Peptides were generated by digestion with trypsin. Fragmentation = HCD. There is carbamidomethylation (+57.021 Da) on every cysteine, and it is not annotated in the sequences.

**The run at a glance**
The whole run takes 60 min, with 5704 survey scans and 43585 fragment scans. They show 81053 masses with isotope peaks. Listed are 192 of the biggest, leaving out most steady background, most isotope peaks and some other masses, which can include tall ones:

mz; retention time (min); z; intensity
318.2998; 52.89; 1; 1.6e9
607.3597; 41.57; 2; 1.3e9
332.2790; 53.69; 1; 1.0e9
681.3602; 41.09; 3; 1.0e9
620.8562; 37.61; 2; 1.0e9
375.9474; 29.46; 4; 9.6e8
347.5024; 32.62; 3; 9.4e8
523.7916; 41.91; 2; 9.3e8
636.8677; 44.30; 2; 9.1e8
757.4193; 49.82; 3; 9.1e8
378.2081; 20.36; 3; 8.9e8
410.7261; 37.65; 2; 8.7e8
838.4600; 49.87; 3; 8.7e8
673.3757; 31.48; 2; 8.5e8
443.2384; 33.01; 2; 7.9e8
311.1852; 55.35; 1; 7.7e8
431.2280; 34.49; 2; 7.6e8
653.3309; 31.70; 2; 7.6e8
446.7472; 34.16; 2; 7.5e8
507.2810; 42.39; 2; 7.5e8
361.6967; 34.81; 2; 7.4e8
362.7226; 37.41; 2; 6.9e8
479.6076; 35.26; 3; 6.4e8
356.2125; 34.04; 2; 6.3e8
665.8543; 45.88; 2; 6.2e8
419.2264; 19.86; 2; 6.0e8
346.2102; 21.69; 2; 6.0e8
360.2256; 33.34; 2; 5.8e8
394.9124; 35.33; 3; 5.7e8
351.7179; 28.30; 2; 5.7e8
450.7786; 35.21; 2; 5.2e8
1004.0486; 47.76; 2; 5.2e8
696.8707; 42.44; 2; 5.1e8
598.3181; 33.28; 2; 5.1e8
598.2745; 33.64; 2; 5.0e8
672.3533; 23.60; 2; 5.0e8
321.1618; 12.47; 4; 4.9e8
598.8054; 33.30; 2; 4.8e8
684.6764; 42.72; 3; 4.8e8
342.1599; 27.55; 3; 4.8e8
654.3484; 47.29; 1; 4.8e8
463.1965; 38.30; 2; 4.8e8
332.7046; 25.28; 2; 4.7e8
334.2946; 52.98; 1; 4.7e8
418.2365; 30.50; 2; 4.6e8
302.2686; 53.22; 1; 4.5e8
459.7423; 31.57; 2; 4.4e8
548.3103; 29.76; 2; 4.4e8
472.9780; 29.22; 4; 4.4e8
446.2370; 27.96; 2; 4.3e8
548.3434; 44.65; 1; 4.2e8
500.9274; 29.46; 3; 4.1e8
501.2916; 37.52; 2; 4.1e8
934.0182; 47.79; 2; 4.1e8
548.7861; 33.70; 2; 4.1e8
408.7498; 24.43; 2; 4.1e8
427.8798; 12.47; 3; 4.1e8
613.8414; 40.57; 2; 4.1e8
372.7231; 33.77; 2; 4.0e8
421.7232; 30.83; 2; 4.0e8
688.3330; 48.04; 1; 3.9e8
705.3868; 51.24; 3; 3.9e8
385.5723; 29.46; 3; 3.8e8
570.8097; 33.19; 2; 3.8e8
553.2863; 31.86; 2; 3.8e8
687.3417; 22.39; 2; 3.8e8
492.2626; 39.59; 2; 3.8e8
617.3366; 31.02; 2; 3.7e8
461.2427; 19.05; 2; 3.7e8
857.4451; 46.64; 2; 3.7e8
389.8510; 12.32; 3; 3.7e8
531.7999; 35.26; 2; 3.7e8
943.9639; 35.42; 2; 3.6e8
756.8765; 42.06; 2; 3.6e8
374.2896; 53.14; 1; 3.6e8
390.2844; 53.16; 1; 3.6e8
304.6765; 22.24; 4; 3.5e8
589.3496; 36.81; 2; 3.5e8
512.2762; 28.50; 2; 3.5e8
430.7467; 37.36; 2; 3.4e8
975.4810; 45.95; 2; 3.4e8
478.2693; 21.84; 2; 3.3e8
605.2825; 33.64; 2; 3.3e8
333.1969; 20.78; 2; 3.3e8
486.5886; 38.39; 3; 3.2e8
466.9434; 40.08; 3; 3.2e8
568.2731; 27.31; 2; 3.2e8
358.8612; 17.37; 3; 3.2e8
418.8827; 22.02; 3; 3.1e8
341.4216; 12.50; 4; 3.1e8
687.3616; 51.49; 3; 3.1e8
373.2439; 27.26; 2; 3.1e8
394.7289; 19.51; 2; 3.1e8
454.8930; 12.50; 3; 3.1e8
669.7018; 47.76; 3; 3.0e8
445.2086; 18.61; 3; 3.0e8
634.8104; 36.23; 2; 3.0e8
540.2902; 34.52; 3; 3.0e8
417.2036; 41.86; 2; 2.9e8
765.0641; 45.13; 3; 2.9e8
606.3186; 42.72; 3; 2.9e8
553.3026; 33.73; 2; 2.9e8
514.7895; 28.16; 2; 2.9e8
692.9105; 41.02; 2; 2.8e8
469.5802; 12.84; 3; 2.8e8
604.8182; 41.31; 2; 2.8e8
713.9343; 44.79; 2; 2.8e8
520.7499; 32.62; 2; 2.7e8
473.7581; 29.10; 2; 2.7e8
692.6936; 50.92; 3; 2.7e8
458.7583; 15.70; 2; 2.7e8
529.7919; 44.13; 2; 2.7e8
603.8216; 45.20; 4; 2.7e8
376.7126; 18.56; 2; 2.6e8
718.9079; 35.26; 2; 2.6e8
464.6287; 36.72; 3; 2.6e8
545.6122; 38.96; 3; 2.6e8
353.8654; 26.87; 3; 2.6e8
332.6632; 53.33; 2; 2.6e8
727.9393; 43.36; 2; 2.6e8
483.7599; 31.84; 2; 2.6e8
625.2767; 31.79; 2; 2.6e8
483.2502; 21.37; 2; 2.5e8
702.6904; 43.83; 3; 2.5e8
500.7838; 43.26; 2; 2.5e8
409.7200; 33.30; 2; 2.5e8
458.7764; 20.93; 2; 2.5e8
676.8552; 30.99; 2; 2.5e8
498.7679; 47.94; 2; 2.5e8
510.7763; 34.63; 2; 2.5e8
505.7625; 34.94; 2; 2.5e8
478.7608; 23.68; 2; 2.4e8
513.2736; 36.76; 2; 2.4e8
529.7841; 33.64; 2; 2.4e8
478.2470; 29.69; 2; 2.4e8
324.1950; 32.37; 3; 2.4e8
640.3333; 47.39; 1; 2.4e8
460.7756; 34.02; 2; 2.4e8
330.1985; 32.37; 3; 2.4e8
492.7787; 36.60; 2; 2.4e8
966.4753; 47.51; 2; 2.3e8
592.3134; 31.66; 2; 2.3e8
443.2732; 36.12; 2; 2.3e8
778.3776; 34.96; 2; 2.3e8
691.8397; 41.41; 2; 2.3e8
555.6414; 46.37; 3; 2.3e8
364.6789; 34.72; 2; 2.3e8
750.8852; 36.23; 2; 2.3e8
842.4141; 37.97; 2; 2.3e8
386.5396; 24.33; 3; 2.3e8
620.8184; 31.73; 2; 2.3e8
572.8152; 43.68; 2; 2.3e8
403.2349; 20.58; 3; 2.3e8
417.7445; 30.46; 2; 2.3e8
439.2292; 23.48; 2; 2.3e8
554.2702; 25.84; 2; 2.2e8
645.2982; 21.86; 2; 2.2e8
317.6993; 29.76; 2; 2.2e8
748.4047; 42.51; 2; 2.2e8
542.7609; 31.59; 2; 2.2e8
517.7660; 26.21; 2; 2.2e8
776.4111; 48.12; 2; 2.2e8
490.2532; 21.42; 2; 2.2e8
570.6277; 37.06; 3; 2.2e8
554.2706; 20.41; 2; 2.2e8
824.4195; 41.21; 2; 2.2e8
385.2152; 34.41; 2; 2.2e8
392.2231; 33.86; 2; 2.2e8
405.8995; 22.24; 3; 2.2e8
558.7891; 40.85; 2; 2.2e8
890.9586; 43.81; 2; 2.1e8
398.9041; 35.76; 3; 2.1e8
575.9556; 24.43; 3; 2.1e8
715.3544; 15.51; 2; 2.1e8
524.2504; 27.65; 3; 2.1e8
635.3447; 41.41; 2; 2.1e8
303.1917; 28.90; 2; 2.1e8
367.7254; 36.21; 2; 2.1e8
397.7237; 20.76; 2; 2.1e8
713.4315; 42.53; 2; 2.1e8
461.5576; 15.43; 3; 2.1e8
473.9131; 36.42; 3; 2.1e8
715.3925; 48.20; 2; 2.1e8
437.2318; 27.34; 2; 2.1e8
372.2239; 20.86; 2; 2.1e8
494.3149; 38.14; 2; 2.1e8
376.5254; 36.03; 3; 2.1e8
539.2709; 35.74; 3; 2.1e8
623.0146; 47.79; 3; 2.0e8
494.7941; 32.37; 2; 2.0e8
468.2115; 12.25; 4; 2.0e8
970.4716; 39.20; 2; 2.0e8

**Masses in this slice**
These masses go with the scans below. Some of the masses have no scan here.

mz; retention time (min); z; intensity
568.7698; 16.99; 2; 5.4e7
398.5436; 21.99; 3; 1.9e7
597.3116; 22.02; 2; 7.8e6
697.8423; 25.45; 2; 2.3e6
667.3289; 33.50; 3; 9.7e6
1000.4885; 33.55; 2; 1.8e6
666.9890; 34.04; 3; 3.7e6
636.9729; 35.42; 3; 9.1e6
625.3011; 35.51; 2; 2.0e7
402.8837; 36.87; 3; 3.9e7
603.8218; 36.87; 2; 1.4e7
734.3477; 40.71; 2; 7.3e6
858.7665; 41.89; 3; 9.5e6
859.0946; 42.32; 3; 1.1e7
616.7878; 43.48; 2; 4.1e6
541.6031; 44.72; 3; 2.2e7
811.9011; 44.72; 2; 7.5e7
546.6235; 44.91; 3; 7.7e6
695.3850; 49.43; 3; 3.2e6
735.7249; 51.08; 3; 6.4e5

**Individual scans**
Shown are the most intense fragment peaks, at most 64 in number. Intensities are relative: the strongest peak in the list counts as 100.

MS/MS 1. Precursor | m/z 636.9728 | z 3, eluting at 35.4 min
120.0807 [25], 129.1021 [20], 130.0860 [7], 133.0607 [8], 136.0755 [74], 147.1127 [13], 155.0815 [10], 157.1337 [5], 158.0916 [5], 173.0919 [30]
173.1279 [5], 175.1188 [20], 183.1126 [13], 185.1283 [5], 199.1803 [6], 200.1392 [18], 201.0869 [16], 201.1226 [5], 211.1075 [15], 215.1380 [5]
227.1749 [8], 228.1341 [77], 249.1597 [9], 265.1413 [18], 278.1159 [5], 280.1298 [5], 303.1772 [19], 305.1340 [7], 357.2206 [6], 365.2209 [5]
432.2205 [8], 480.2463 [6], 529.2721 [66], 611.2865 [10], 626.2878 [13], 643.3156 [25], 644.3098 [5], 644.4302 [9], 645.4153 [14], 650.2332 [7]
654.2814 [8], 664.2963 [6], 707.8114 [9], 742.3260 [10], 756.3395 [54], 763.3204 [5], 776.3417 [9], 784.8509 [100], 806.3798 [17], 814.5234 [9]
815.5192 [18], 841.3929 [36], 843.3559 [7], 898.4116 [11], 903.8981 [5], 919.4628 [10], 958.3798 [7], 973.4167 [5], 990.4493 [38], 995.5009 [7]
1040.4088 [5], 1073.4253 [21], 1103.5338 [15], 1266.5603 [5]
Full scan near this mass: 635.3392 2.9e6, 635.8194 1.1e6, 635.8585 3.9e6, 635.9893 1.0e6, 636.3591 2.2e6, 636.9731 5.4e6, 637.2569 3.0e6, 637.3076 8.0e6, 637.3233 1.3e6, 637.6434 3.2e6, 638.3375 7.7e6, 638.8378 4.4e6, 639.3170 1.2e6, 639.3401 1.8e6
Suggested sequence: LNIGPSSSPDIYNPEAGR, carrying a sodium ion in place of a proton (+21.982 Da) at an undetermined site
Reliability: strong
Matched peaks: 175.1188 y1; 303.1772 y3; 432.2205 y4; 529.2721 y5; 265.1413 y5^2+; 643.3156 y6; 806.3798 y7; 919.4628 y8; 664.2963 y12^2+; 707.8114 y13^2+; 756.3395 y14^2+; 784.8509 y15^2+; 841.3929 y16^2+; 898.4116 y17^2+; 228.1341 b2; 990.4493 b10; 1103.5338 b11; 158.0916 y1-NH3; 626.2878 y6-NH3; 776.3417 y15-NH3^2+; 211.1075 b2-NH3; 973.4167 b10-NH3; 200.1392 a2; 155.0815 internal-GP; 173.0919 internal-EA-CO; 201.0869 internal-EA; 278.1159 internal-YN; 136.0755 immonium Y

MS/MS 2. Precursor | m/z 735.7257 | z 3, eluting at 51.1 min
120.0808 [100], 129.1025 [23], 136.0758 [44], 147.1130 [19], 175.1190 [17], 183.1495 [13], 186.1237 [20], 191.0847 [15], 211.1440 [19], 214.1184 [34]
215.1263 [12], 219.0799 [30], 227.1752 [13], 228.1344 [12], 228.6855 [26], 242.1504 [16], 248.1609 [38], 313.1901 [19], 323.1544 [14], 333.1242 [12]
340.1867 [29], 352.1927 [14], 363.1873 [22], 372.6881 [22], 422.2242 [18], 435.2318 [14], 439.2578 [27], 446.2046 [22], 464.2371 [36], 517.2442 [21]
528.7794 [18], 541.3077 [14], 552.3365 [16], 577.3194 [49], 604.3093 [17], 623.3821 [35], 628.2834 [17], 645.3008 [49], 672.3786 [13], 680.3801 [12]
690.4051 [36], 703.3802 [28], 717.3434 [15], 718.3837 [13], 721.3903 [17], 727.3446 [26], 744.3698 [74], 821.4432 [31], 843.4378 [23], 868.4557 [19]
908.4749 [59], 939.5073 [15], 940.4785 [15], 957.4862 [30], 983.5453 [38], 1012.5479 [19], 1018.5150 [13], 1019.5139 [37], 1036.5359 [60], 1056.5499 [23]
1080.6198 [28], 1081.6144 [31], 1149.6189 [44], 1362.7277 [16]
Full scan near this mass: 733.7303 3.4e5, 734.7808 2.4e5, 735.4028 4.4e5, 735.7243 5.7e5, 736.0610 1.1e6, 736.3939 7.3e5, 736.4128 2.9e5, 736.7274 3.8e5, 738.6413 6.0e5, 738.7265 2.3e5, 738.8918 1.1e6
Suggested sequence: M(+15.99)ANIAQVVNVLQSMILTDTK
Reliability: very strong
Matched peaks: 147.1130 y1; 248.1609 y2; 363.1873 y3; 464.2371 y4; 577.3194 y5; 690.4051 y6; 821.4432 y7; 908.4749 y8; 1036.5359 y9; 1149.6189 y10; 1362.7277 y12; 219.0799 b2; 333.1242 b3; 446.2046 b4; 517.2442 b5; 645.3008 b6; 744.3698 b7; 843.4378 b8; 957.4862 b9; 1056.5499 b10; 129.1025 y1-H2O; 1018.5150 y9-H2O; 1019.5139 y9-NH3; 727.3446 b7-NH3; 191.0847 a2; 186.1237 internal-VN-CO; 214.1184 internal-VN; 227.1752 internal-IL; 228.1344 internal-NI; 242.1504 internal-LQ

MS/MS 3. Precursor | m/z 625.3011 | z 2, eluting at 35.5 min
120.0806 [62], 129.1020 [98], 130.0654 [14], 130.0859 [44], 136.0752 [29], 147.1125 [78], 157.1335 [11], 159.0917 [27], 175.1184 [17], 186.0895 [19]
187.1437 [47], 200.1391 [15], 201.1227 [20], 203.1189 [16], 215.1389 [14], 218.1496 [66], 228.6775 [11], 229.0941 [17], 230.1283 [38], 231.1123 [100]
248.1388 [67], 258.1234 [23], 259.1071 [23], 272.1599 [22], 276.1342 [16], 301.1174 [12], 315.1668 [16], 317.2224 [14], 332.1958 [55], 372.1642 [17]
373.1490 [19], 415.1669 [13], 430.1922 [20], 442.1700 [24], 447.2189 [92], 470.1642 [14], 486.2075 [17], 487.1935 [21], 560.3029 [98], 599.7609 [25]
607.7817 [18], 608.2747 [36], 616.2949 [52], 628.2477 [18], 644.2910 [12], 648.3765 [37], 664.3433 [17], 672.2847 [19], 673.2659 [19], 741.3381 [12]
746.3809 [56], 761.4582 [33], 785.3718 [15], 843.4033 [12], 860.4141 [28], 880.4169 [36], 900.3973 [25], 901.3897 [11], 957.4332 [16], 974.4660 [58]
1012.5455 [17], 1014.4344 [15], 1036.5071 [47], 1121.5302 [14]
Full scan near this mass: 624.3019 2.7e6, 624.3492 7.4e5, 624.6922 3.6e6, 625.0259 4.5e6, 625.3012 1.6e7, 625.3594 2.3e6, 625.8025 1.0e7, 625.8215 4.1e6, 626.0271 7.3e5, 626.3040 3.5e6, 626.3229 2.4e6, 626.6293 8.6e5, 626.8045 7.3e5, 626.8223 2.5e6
Suggested sequence: QFNNWLDNAK
Reliability: very strong
Matched peaks: 147.1125 y1; 218.1496 y2; 332.1958 y3; 447.2189 y4; 560.3029 y5; 746.3809 y6; 974.4660 y8; 1121.5302 y9; 276.1342 b2; 129.1020 y1-H2O; 130.0859 y1-NH3; 200.1391 y2-H2O; 201.1227 y2-NH3; 315.1668 y3-NH3; 430.1922 y4-NH3; 843.4033 y7-NH3; 957.4332 y8-NH3; 258.1234 b2-H2O; 259.1071 b2-NH3; 372.1642 b3-H2O; 373.1490 b3-NH3; 486.2075 b4-H2O; 487.1935 b4-NH3; 672.2847 b5-H2O; 673.2659 b5-NH3; 785.3718 b6-H2O; 900.3973 b7-H2O; 901.3897 b7-NH3; 1014.4344 b8-H2O; 248.1388 a2; 616.2949 precursor-H2O^2+; 229.0941 internal-NN; 120.0806 immonium F; 159.0917 immonium W

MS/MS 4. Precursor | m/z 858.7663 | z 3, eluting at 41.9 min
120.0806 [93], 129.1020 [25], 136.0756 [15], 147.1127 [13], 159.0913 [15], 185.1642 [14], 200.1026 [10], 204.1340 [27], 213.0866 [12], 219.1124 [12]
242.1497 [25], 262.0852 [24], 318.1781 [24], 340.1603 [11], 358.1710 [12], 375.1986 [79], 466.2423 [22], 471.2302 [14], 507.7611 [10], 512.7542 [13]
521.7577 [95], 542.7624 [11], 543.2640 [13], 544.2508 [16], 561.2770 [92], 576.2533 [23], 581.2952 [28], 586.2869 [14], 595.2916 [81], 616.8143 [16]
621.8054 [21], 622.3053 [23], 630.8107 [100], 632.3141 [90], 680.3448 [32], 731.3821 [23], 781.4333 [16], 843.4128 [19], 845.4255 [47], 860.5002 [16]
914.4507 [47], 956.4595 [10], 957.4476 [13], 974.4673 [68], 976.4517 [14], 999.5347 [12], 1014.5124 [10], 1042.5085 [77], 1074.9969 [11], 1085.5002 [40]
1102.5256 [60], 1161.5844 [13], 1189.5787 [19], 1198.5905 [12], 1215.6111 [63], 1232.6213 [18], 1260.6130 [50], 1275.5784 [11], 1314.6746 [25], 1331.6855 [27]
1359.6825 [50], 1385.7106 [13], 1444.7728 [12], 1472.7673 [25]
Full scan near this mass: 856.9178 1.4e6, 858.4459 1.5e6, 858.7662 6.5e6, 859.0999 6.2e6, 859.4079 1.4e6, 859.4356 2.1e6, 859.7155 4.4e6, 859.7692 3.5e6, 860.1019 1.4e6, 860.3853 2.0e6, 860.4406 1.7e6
Suggested sequence: TCGTRPGLAQFAVLQENVAWGNGK
Reliability: very strong
Matched peaks: 147.1127 y1; 204.1340 y2; 318.1781 y3; 375.1986 y4; 561.2770 y5; 632.3141 y6; 731.3821 y7; 845.4255 y8; 974.4673 y9; 1102.5256 y10; 1215.6111 y11; 1314.6746 y12; 1385.7106 y13; 262.0852 b2; 576.2533 b5; 843.4128 b8; 914.4507 b9; 1042.5085 b10; 521.7577 b10^2+; 1189.5787 b11; 595.2916 b11^2+; 1260.6130 b12; 630.8107 b12^2+; 1359.6825 b13; 680.3448 b13^2+; 1472.7673 b14; 129.1020 y1-H2O; 358.1710 y4-NH3; 544.2508 y5-NH3; 956.4595 y9-H2O; 957.4476 y9-NH3; 1085.5002 y10-NH3; 542.7624 y10-H2O^2+; 1198.5905 y11-NH3; 512.7542 b10-H2O^2+; 586.2869 b11-H2O^2+; 621.8054 b12-H2O^2+; 1014.5124 a10; 1161.5844 a11; 1232.6213 a12; 1331.6855 a13; 1444.7728 a14; 200.1026 internal-AQ; 219.1124 internal-FA; 242.1497 internal-LQ; 120.0806 immonium F; 159.0913 immonium W; 543.2640 y10-H2O^2+ isotope; 622.3053 b12-H2O^2+ isotope

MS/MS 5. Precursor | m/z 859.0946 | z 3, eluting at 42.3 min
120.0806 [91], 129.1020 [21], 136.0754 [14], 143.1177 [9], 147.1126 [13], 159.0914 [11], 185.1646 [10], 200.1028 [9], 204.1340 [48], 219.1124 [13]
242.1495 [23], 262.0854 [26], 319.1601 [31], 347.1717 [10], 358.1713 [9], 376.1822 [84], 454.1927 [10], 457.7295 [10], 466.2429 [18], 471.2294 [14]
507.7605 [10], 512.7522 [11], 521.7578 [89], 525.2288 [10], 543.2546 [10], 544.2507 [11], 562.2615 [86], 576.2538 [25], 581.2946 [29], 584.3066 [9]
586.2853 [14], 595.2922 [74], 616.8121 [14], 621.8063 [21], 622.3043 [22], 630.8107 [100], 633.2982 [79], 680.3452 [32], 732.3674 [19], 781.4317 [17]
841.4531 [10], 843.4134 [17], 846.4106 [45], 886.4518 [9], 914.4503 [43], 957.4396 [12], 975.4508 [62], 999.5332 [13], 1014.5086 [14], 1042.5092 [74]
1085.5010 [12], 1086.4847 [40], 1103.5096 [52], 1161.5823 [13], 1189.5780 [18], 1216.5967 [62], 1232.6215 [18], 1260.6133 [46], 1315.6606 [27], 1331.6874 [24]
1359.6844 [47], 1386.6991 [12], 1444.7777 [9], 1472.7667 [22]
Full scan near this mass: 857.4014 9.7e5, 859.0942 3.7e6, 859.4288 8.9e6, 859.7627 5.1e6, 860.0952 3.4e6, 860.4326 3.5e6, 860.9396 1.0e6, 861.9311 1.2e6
Against scan 4, the neutral mass is about 0.98 Da heavier. Recurring here: scan 4's b11^2+, b12, b12^2+, b13, b13^2+, b14, y1 and y2. Moved by the same mass: that scan's y3 to 319.1601, y4 to 376.1822, y5 to 562.2615, y6 to 633.2982, y7 to 732.3674.
Suggested sequence: TCGTRPGLAQFAVLQENVAWGN(+0.98)GK
Reliability: very strong
Matched peaks: 147.1126 y1; 204.1340 y2; 319.1601 y3; 376.1822 y4; 562.2615 y5; 633.2982 y6; 732.3674 y7; 846.4106 y8; 975.4508 y9; 1103.5096 y10; 1216.5967 y11; 1315.6606 y12; 1386.6991 y13; 262.0854 b2; 576.2538 b5; 843.4134 b8; 914.4503 b9; 457.7295 b9^2+; 1042.5092 b10; 521.7578 b10^2+; 1189.5780 b11; 595.2922 b11^2+; 1260.6133 b12; 630.8107 b12^2+; 1359.6844 b13; 680.3452 b13^2+; 1472.7667 b14; 129.1020 y1-H2O; 358.1713 y7-NH3^2+; 957.4396 y9-H2O; 1085.5010 y10-H2O; 1086.4847 y10-NH3; 543.2546 y10-H2O^2+; 512.7522 b10-H2O^2+; 586.2853 b11-H2O^2+; 621.8063 b12-H2O^2+; 886.4518 a9; 1014.5086 a10; 1161.5823 a11; 1232.6215 a12; 1331.6874 a13; 1444.7777 a14; 200.1028 internal-AQ; 219.1124 internal-FA; 242.1495 internal-LQ; 347.1717 internal-AQF; 120.0806 immonium F; 159.0914 immonium W; 622.3043 b12-H2O^2+ isotope

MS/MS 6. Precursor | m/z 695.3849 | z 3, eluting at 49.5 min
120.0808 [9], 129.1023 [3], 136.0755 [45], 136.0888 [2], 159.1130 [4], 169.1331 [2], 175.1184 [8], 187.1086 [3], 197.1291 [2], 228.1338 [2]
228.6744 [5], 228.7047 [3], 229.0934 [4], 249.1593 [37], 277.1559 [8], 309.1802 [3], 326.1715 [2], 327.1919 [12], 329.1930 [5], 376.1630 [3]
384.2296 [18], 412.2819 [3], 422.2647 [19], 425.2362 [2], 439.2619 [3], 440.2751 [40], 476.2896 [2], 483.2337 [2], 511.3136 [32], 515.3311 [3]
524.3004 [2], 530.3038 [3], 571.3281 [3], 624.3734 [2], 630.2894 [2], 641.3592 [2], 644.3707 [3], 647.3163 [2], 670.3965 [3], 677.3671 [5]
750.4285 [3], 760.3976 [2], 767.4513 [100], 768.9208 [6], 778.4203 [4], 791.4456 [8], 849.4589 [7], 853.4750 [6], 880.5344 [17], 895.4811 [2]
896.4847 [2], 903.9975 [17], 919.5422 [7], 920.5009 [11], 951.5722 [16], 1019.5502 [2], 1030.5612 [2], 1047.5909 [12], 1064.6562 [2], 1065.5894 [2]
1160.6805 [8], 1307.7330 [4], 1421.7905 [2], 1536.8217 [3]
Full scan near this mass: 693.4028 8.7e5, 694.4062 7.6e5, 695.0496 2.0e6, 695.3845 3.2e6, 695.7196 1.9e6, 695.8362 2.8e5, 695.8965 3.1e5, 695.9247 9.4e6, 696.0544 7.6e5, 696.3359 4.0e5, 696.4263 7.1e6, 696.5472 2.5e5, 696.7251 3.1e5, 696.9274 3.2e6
Suggested sequence: YITGINNFIQKFENLLR with an M+1 precursor
Reliability: very strong
Matched peaks: 175.1184 y1; 515.3311 y4; 644.3707 y5; 791.4456 y6; 919.5422 y7; 1047.5909 y8; 524.3004 y8^2+; 1160.6805 y9; 1307.7330 y10; 1421.7905 y11; 853.4750 y14^2+; 903.9975 y15^2+; 277.1559 b2; 1030.5612 y8-NH3; 895.4811 y15-NH3^2+; 530.3038 b5-H2O; 249.1593 a2; 376.1630 internal-NNF; 120.0808 immonium F; 136.0755 immonium Y

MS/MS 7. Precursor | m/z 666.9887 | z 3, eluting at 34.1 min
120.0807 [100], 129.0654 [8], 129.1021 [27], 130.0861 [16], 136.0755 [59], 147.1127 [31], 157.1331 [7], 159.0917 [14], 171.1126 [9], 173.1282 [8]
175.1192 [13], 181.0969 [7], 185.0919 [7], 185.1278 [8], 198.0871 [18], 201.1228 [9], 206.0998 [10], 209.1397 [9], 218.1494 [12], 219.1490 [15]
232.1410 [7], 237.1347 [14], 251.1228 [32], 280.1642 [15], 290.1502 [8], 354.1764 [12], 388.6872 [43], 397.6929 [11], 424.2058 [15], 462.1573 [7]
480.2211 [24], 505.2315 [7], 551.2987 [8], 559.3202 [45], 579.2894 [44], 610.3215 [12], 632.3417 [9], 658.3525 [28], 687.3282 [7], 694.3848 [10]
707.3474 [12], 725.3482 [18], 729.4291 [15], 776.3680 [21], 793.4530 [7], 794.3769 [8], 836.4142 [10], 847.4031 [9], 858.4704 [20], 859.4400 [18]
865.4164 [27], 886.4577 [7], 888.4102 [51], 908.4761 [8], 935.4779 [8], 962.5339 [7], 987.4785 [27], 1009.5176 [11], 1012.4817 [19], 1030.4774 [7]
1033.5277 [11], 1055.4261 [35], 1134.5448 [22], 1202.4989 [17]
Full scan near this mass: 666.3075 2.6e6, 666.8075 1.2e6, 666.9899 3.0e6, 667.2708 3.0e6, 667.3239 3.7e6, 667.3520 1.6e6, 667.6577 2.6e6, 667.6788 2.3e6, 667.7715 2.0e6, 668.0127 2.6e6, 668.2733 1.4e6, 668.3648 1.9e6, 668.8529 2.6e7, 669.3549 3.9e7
Suggested sequence: HVAN(+0.98)GVQSAFVYDNSYVK
Reliability: strong
Matched peaks: 147.1127 y1; 610.3215 y5; 725.3482 y6; 888.4102 y7; 987.4785 y8; 1134.5448 y9; 237.1347 b2; 480.2211 b5; 579.2894 b6; 290.1502 b6^2+; 707.3474 b7; 354.1764 b7^2+; 794.3769 b8; 397.6929 b8^2+; 865.4164 b9; 1012.4817 b10; 129.1021 y1-H2O; 130.0861 y1-NH3; 776.3680 b8-H2O; 388.6872 b8-H2O^2+; 847.4031 b9-H2O; 424.2058 b9-H2O^2+; 209.1397 a2; 171.1126 internal-VA; 120.0807 immonium F; 136.0755 immonium Y

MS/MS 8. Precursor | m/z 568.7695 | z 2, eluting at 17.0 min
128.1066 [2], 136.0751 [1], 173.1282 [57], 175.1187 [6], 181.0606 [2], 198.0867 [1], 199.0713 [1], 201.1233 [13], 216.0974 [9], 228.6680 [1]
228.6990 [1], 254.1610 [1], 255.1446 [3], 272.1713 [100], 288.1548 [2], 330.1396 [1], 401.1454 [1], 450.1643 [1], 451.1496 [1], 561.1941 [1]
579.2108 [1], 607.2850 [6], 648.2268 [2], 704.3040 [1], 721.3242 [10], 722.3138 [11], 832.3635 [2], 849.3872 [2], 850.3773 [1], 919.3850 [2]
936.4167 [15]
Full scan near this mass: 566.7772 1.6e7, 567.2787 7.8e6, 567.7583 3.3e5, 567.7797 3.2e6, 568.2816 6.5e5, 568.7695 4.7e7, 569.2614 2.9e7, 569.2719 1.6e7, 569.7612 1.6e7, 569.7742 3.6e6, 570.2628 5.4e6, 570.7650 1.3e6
Suggested sequence: SISQNGYDPR
Reliability: very strong
Matched peaks: 175.1187 y1; 272.1713 y2; 607.2850 y5; 721.3242 y6; 849.3872 y7; 936.4167 y8; 201.1233 b2; 288.1548 b3; 254.1610 y2-H2O; 255.1446 y2-NH3; 704.3040 y6-NH3; 832.3635 y7-NH3; 919.3850 y8-NH3; 173.1282 a2; 198.0867 internal-SQ-H2O; 216.0974 internal-SQ; 330.1396 internal-SQN; 450.1643 internal-NGYD; 136.0751 immonium Y

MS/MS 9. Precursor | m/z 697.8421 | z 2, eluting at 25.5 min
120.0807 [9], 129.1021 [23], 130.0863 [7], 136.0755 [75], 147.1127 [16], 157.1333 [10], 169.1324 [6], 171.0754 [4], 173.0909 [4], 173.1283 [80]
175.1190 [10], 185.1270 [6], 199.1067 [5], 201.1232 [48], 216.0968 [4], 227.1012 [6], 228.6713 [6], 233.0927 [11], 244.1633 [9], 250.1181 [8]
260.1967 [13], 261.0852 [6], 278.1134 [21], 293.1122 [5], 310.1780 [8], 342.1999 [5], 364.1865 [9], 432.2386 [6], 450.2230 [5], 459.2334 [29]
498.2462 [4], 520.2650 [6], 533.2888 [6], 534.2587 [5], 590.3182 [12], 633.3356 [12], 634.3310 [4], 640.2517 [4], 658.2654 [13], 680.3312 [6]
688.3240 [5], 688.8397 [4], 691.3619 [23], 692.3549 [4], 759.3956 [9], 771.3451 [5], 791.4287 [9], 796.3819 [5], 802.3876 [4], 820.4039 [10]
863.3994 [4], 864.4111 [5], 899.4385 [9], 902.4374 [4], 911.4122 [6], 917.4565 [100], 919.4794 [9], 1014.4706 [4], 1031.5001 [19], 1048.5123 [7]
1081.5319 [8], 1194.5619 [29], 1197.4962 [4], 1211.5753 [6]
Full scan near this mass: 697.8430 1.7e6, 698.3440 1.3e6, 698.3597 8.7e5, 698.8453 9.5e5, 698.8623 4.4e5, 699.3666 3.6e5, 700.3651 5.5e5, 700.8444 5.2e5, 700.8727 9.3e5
Suggested sequence: TVYNPETGTGDLK
Reliability: very strong
Matched peaks: 147.1127 y1; 260.1967 y2; 533.2888 y5; 590.3182 y6; 691.3619 y7; 820.4039 y8; 917.4565 y9; 459.2334 y9^2+; 1031.5001 y10; 1194.5619 y11; 201.1232 b2; 364.1865 b3; 129.1021 y1-H2O; 130.0863 y1-NH3; 802.3876 y8-H2O; 899.4385 y9-H2O; 450.2230 y9-H2O^2+; 1014.4706 y10-NH3; 173.1283 a2; 688.8397 precursor-H2O^2+; 199.1067 internal-PE-CO; 216.0968 internal-GTG; 227.1012 internal-PE; 250.1181 internal-YN-CO; 278.1134 internal-YN; 136.0755 immonium Y

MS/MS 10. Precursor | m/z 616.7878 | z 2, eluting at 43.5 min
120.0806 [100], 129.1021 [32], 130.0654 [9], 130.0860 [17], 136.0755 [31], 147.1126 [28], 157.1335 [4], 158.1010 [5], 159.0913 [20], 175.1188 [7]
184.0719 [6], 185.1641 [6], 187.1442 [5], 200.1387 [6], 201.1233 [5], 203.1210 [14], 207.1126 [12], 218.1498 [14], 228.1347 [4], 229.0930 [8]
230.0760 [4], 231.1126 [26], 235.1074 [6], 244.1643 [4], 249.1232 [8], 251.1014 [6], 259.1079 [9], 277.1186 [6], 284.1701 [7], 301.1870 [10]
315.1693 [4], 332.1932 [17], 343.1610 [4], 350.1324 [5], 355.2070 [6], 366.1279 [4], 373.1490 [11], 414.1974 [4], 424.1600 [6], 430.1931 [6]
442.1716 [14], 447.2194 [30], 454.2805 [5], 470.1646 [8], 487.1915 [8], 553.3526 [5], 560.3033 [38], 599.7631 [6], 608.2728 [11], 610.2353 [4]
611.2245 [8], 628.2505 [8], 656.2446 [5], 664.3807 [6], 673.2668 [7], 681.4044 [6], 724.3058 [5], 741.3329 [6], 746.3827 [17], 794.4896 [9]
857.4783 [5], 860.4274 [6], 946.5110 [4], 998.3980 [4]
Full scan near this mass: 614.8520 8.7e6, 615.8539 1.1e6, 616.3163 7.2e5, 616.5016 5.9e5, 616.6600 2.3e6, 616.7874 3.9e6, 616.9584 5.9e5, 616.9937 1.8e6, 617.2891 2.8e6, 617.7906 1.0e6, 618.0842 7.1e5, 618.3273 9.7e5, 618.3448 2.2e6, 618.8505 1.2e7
Compared with scan 3, this peptide measures about 17.03 Da lighter. Shared peaks include scan 3's y1, y2, y3, y4, y5 and y6. Shifted by that mass: that scan's b2 to 259.1079.
Suggested sequence: (-17.03)-QFNNWLDNAK
Reliability: very strong
Matched peaks: 147.1126 y1; 218.1498 y2; 332.1932 y3; 447.2194 y4; 560.3033 y5; 746.3827 y6; 860.4274 y7; 259.1079 b2; 373.1490 b3; 487.1915 b4; 673.2668 b5; 129.1021 y1-H2O; 130.0860 y1-NH3; 200.1387 y2-H2O; 201.1233 y2-NH3; 315.1693 y3-NH3; 430.1931 y4-NH3; 470.1646 b4-NH3; 656.2446 b5-NH3; 998.3980 b8-NH3; 231.1126 a2; 608.2728 precursor-NH3^2+; 229.0930 internal-NN; 230.0760 internal-DN; 343.1610 internal-LDN; 414.1974 internal-LDNA; 120.0806 immonium F; 159.0913 immonium W

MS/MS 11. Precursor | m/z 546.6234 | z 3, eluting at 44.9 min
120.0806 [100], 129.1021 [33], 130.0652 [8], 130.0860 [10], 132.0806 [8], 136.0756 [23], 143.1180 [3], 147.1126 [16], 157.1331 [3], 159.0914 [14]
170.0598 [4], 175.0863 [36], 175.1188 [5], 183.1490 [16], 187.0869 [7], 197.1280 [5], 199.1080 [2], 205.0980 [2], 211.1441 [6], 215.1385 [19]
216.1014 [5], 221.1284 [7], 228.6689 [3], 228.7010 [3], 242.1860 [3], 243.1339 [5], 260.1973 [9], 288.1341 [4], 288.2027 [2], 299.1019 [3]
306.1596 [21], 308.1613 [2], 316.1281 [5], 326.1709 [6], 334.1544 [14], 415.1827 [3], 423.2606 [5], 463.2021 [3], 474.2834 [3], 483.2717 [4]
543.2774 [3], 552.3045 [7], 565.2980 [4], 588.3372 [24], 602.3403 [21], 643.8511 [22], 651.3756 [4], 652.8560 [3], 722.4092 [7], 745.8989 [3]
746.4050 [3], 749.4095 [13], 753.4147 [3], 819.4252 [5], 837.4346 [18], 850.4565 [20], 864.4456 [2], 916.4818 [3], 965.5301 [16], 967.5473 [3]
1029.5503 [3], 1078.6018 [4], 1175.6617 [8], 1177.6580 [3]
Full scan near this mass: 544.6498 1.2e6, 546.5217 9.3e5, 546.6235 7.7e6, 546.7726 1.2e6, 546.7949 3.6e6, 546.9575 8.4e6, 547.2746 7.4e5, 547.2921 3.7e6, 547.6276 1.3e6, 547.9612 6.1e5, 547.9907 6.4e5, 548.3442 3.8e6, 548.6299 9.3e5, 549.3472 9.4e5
Suggested sequence: FWEPIKDAVEYLK
Reliability: very strong
Matched peaks: 147.1126 y1; 260.1973 y2; 423.2606 y3; 552.3045 y4; 651.3756 y5; 722.4092 y6; 837.4346 y7; 965.5301 y8; 483.2717 y8^2+; 1078.6018 y9; 1175.6617 y10; 588.3372 y10^2+; 652.8560 y11^2+; 745.8989 y12^2+; 334.1544 b2; 463.2021 b3; 129.1021 y1-H2O; 130.0860 y1-NH3; 242.1860 y2-H2O; 819.4252 y7-H2O; 643.8511 y11-H2O^2+; 306.1596 a2; 183.1490 internal-PI-CO; 211.1441 internal-PI; 288.1341 internal-WE-CO; 316.1281 internal-WE; 415.1827 internal-DAVE; 120.0806 immonium F; 136.0756 immonium Y; 159.0914 immonium W; 746.4050 y12^2+ isotope

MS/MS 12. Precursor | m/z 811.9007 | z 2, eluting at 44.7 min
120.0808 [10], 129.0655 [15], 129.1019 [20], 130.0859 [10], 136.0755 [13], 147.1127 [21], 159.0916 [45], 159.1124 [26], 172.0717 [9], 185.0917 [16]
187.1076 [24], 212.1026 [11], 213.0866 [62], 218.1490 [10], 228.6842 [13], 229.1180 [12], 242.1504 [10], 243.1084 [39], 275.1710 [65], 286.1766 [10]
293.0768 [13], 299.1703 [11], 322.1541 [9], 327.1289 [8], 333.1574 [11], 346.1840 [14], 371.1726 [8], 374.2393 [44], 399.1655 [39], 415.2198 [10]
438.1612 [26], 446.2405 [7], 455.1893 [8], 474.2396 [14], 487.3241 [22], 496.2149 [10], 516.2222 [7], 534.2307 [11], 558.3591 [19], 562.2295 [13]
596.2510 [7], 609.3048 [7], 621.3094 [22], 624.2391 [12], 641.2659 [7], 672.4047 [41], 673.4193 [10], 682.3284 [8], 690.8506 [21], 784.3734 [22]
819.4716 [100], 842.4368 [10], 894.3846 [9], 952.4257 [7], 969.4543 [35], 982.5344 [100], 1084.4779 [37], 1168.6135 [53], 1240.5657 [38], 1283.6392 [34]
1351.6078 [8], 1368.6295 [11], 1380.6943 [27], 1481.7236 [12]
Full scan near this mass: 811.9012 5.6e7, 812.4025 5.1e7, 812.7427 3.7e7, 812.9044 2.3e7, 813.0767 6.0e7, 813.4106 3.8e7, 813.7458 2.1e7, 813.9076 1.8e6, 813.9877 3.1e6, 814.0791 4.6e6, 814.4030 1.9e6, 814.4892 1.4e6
Suggested sequence: AGNPDWYFNALVGAK
Reliability: very strong
Matched peaks: 147.1127 y1; 218.1490 y2; 275.1710 y3; 374.2393 y4; 487.3241 y5; 558.3591 y6; 672.4047 y7; 819.4716 y8; 982.5344 y9; 1168.6135 y10; 1283.6392 y11; 1380.6943 y12; 690.8506 y12^2+; 129.0655 b2; 243.1084 b3; 455.1893 b5; 641.2659 b6; 129.1019 y1-H2O; 130.0859 y1-NH3; 322.1541 b4-H2O; 438.1612 b5-NH3; 624.2391 b6-NH3; 172.0717 internal-GN; 185.0917 internal-PD-CO; 212.1026 internal-NP; 213.0866 internal-PD; 299.1703 internal-NAL; 327.1289 internal-NPD; 333.1574 internal-FNA; 399.1655 internal-PDW; 446.2405 internal-FNAL; 496.2149 internal-YFNA; 562.2295 internal-PDWY; 120.0808 immonium F; 136.0755 immonium Y; 159.0916 immonium W

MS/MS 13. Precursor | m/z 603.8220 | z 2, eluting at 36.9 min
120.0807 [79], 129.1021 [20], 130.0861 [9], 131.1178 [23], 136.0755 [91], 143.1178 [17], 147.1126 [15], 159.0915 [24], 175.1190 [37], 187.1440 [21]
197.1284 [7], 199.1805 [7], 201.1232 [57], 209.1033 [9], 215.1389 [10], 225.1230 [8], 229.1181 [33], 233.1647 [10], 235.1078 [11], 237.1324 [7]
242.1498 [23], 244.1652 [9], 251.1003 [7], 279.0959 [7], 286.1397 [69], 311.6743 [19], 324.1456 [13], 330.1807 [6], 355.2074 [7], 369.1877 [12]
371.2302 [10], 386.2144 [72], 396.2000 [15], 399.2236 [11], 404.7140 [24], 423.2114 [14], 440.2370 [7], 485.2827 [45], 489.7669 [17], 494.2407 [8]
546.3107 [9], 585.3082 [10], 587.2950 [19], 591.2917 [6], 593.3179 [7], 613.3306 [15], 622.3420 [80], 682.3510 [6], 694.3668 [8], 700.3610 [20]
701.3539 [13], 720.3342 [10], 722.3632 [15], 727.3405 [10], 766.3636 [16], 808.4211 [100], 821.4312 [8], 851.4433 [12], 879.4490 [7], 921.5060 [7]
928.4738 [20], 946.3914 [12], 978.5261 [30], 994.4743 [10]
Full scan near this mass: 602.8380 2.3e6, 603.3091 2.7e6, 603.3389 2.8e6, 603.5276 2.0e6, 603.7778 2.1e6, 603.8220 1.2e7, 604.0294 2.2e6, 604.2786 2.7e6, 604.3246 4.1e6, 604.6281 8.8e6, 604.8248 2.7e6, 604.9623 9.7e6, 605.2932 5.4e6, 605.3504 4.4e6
Suggested sequence: DLGIWHVPNR
Reliability: very strong
Matched peaks: 175.1190 y1; 386.2144 y3; 485.2827 y4; 622.3420 y5; 311.6743 y5^2+; 808.4211 y6; 404.7140 y6^2+; 921.5060 y7; 978.5261 y8; 489.7669 y8^2+; 546.3107 y9^2+; 229.1181 b2; 286.1397 b3; 399.2236 b4; 585.3082 b5; 722.3632 b6; 821.4312 b7; 369.1877 y3-NH3; 396.2000 y6-NH3^2+; 201.1232 a2; 371.2302 a4; 694.3668 a6; 197.1284 internal-VP; 237.1324 internal-HV; 324.1456 internal-WH; 423.2114 internal-WHV; 159.0915 immonium W

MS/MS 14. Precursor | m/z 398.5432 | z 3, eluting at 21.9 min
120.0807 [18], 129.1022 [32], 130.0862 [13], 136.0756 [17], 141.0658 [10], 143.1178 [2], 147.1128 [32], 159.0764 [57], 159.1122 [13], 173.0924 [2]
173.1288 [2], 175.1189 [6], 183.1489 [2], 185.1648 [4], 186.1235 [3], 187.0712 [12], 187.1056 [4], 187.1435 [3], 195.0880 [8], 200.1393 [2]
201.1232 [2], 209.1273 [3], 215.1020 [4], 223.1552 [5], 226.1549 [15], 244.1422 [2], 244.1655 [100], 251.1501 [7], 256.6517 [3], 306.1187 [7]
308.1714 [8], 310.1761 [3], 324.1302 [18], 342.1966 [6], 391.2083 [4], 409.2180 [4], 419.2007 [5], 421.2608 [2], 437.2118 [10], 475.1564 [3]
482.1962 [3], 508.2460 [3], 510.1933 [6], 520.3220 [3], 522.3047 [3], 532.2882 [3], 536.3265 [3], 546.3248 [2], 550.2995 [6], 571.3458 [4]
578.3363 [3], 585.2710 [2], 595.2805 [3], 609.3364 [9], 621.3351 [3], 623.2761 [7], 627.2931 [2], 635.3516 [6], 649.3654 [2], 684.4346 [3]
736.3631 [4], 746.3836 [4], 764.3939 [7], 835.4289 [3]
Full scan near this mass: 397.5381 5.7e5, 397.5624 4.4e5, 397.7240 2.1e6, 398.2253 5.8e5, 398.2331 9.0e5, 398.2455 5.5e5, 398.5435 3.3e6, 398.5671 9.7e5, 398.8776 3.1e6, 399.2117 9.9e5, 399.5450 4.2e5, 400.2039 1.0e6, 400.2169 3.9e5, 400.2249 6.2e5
Suggested sequence: DAEGHIIVDPK
Reliability: very strong
Matched peaks: 147.1128 y1; 244.1655 y2; 571.3458 y5; 684.4346 y6; 187.0712 b2; 510.1933 b5; 623.2761 b6; 736.3631 b7; 835.4289 b8; 129.1022 y1-H2O; 130.0862 y1-NH3; 226.1549 y2-H2O; 409.2180 b8-H2O^2+; 159.0764 a2; 482.1962 a5; 595.2805 a6; 187.1056 internal-VD-CO; 195.0880 internal-GH; 215.1020 internal-VD; 223.1552 internal-HI-CO; 251.1501 internal-HI; 306.1187 internal-EGH-H2O; 308.1714 internal-GHI; 324.1302 internal-EGH; 437.2118 internal-EGHI

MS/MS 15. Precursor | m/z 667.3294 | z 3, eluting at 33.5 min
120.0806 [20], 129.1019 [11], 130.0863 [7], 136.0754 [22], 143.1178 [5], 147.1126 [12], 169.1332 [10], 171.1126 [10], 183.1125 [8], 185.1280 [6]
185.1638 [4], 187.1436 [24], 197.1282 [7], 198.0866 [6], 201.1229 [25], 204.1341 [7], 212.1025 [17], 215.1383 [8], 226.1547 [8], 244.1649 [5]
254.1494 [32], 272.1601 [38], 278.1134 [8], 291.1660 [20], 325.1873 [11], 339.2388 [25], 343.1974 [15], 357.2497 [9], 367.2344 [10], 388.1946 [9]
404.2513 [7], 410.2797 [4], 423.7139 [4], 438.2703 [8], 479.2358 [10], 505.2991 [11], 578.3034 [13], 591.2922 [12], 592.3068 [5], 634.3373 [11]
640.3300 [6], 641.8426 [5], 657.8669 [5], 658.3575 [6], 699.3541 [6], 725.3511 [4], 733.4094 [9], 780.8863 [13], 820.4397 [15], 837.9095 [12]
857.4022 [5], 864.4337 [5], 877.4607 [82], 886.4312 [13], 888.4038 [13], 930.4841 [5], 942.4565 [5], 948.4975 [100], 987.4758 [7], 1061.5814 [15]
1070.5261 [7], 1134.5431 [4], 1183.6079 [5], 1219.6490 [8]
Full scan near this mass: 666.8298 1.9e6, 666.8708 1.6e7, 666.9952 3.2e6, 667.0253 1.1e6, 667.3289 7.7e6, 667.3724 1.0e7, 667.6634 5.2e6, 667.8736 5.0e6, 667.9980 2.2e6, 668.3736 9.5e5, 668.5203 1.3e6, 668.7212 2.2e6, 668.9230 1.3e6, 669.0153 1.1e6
Suggested sequence: HVANGVQSAFVYDNSYVK with an M+2 precursor
Reliability: strong
Matched peaks: 147.1126 y1; 725.3511 y6; 888.4038 y7; 987.4758 y8; 1134.5431 y9; 479.2358 b5; 578.3034 b6; 864.4337 b9; 129.1019 y1-H2O; 130.0863 y1-NH3; 592.3068 y5-H2O; 388.1946 b8-H2O^2+; 423.7139 b9-H2O^2+; 120.0806 immonium F; 136.0754 immonium Y

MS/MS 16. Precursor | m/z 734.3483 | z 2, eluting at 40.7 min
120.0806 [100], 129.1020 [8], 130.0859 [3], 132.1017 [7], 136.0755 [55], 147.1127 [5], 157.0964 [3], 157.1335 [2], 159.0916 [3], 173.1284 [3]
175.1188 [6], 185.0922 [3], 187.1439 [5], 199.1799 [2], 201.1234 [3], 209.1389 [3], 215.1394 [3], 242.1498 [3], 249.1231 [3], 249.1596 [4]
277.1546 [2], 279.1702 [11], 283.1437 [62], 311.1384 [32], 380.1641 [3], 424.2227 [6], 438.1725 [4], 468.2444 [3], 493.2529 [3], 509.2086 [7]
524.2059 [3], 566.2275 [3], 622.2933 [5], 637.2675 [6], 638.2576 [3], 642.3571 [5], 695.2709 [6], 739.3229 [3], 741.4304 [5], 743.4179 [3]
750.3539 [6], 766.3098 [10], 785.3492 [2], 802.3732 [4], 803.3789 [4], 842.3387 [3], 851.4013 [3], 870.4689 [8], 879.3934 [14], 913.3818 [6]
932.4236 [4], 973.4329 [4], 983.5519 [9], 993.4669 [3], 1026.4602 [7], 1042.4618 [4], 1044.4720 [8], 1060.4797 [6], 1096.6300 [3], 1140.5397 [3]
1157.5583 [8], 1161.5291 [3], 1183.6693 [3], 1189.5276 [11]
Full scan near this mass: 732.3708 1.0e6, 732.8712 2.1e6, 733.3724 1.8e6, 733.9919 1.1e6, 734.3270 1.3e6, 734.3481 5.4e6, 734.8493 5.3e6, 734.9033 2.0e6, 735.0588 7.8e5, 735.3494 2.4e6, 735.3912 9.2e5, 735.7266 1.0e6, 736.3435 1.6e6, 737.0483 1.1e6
Suggested sequence: FYLAGNHEQEFL
Reliability: very strong
Matched peaks: 132.1017 y1; 279.1702 y2; 802.3732 y6; 973.4329 y8; 1044.4720 y9; 1157.5583 y10; 311.1384 b2; 424.2227 b3; 803.3789 b7; 932.4236 b8; 1060.4797 b9; 1189.5276 b10; 785.3492 y6-NH3; 1026.4602 y9-H2O; 1140.5397 y10-NH3; 283.1437 a2; 1161.5291 a10; 242.1498 internal-LAG; 249.1596 internal-YL-CO; 277.1546 internal-YL; 380.1641 internal-AGNH; 438.1725 internal-GNHE; 509.2086 internal-NHEQ; 524.2059 internal-HEQE; 120.0806 immonium F; 136.0755 immonium Y

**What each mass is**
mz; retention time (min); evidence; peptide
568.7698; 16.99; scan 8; SISQNGYDPR
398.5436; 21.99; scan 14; DAEGHIIVDPK
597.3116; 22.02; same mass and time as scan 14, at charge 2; DAEGHIIVDPK
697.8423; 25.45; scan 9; TVYNPETGTGDLK
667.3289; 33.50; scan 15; HVANGVQSAFVYDNSYVK with an M+2 precursor
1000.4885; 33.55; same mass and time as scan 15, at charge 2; HVANGVQSAFVYDNSYVK with an M+2 precursor
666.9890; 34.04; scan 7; HVAN(+0.98)GVQSAFVYDNSYVK
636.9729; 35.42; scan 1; LNIGPSSSPDIYNPEAGR + a sodium ion in place of a proton (+21.982 Da) (site open)
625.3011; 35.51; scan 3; QFNNWLDNAK
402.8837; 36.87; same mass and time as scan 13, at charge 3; DLGIWHVPNR
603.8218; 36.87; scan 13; DLGIWHVPNR
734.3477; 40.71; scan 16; FYLAGNHEQEFL
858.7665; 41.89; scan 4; TCGTRPGLAQFAVLQENVAWGNGK
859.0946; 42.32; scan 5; TCGTRPGLAQFAVLQENVAWGN(+0.98)GK
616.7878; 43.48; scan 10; (-17.03)-QFNNWLDNAK
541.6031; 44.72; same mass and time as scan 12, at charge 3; AGNPDWYFNALVGAK
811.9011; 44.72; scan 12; AGNPDWYFNALVGAK
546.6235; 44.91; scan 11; FWEPIKDAVEYLK
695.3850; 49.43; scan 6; YITGINNFIQKFENLLR with an M+1 precursor
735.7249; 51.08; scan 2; M(+15.99)ANIAQVVNVLQSMILTDTK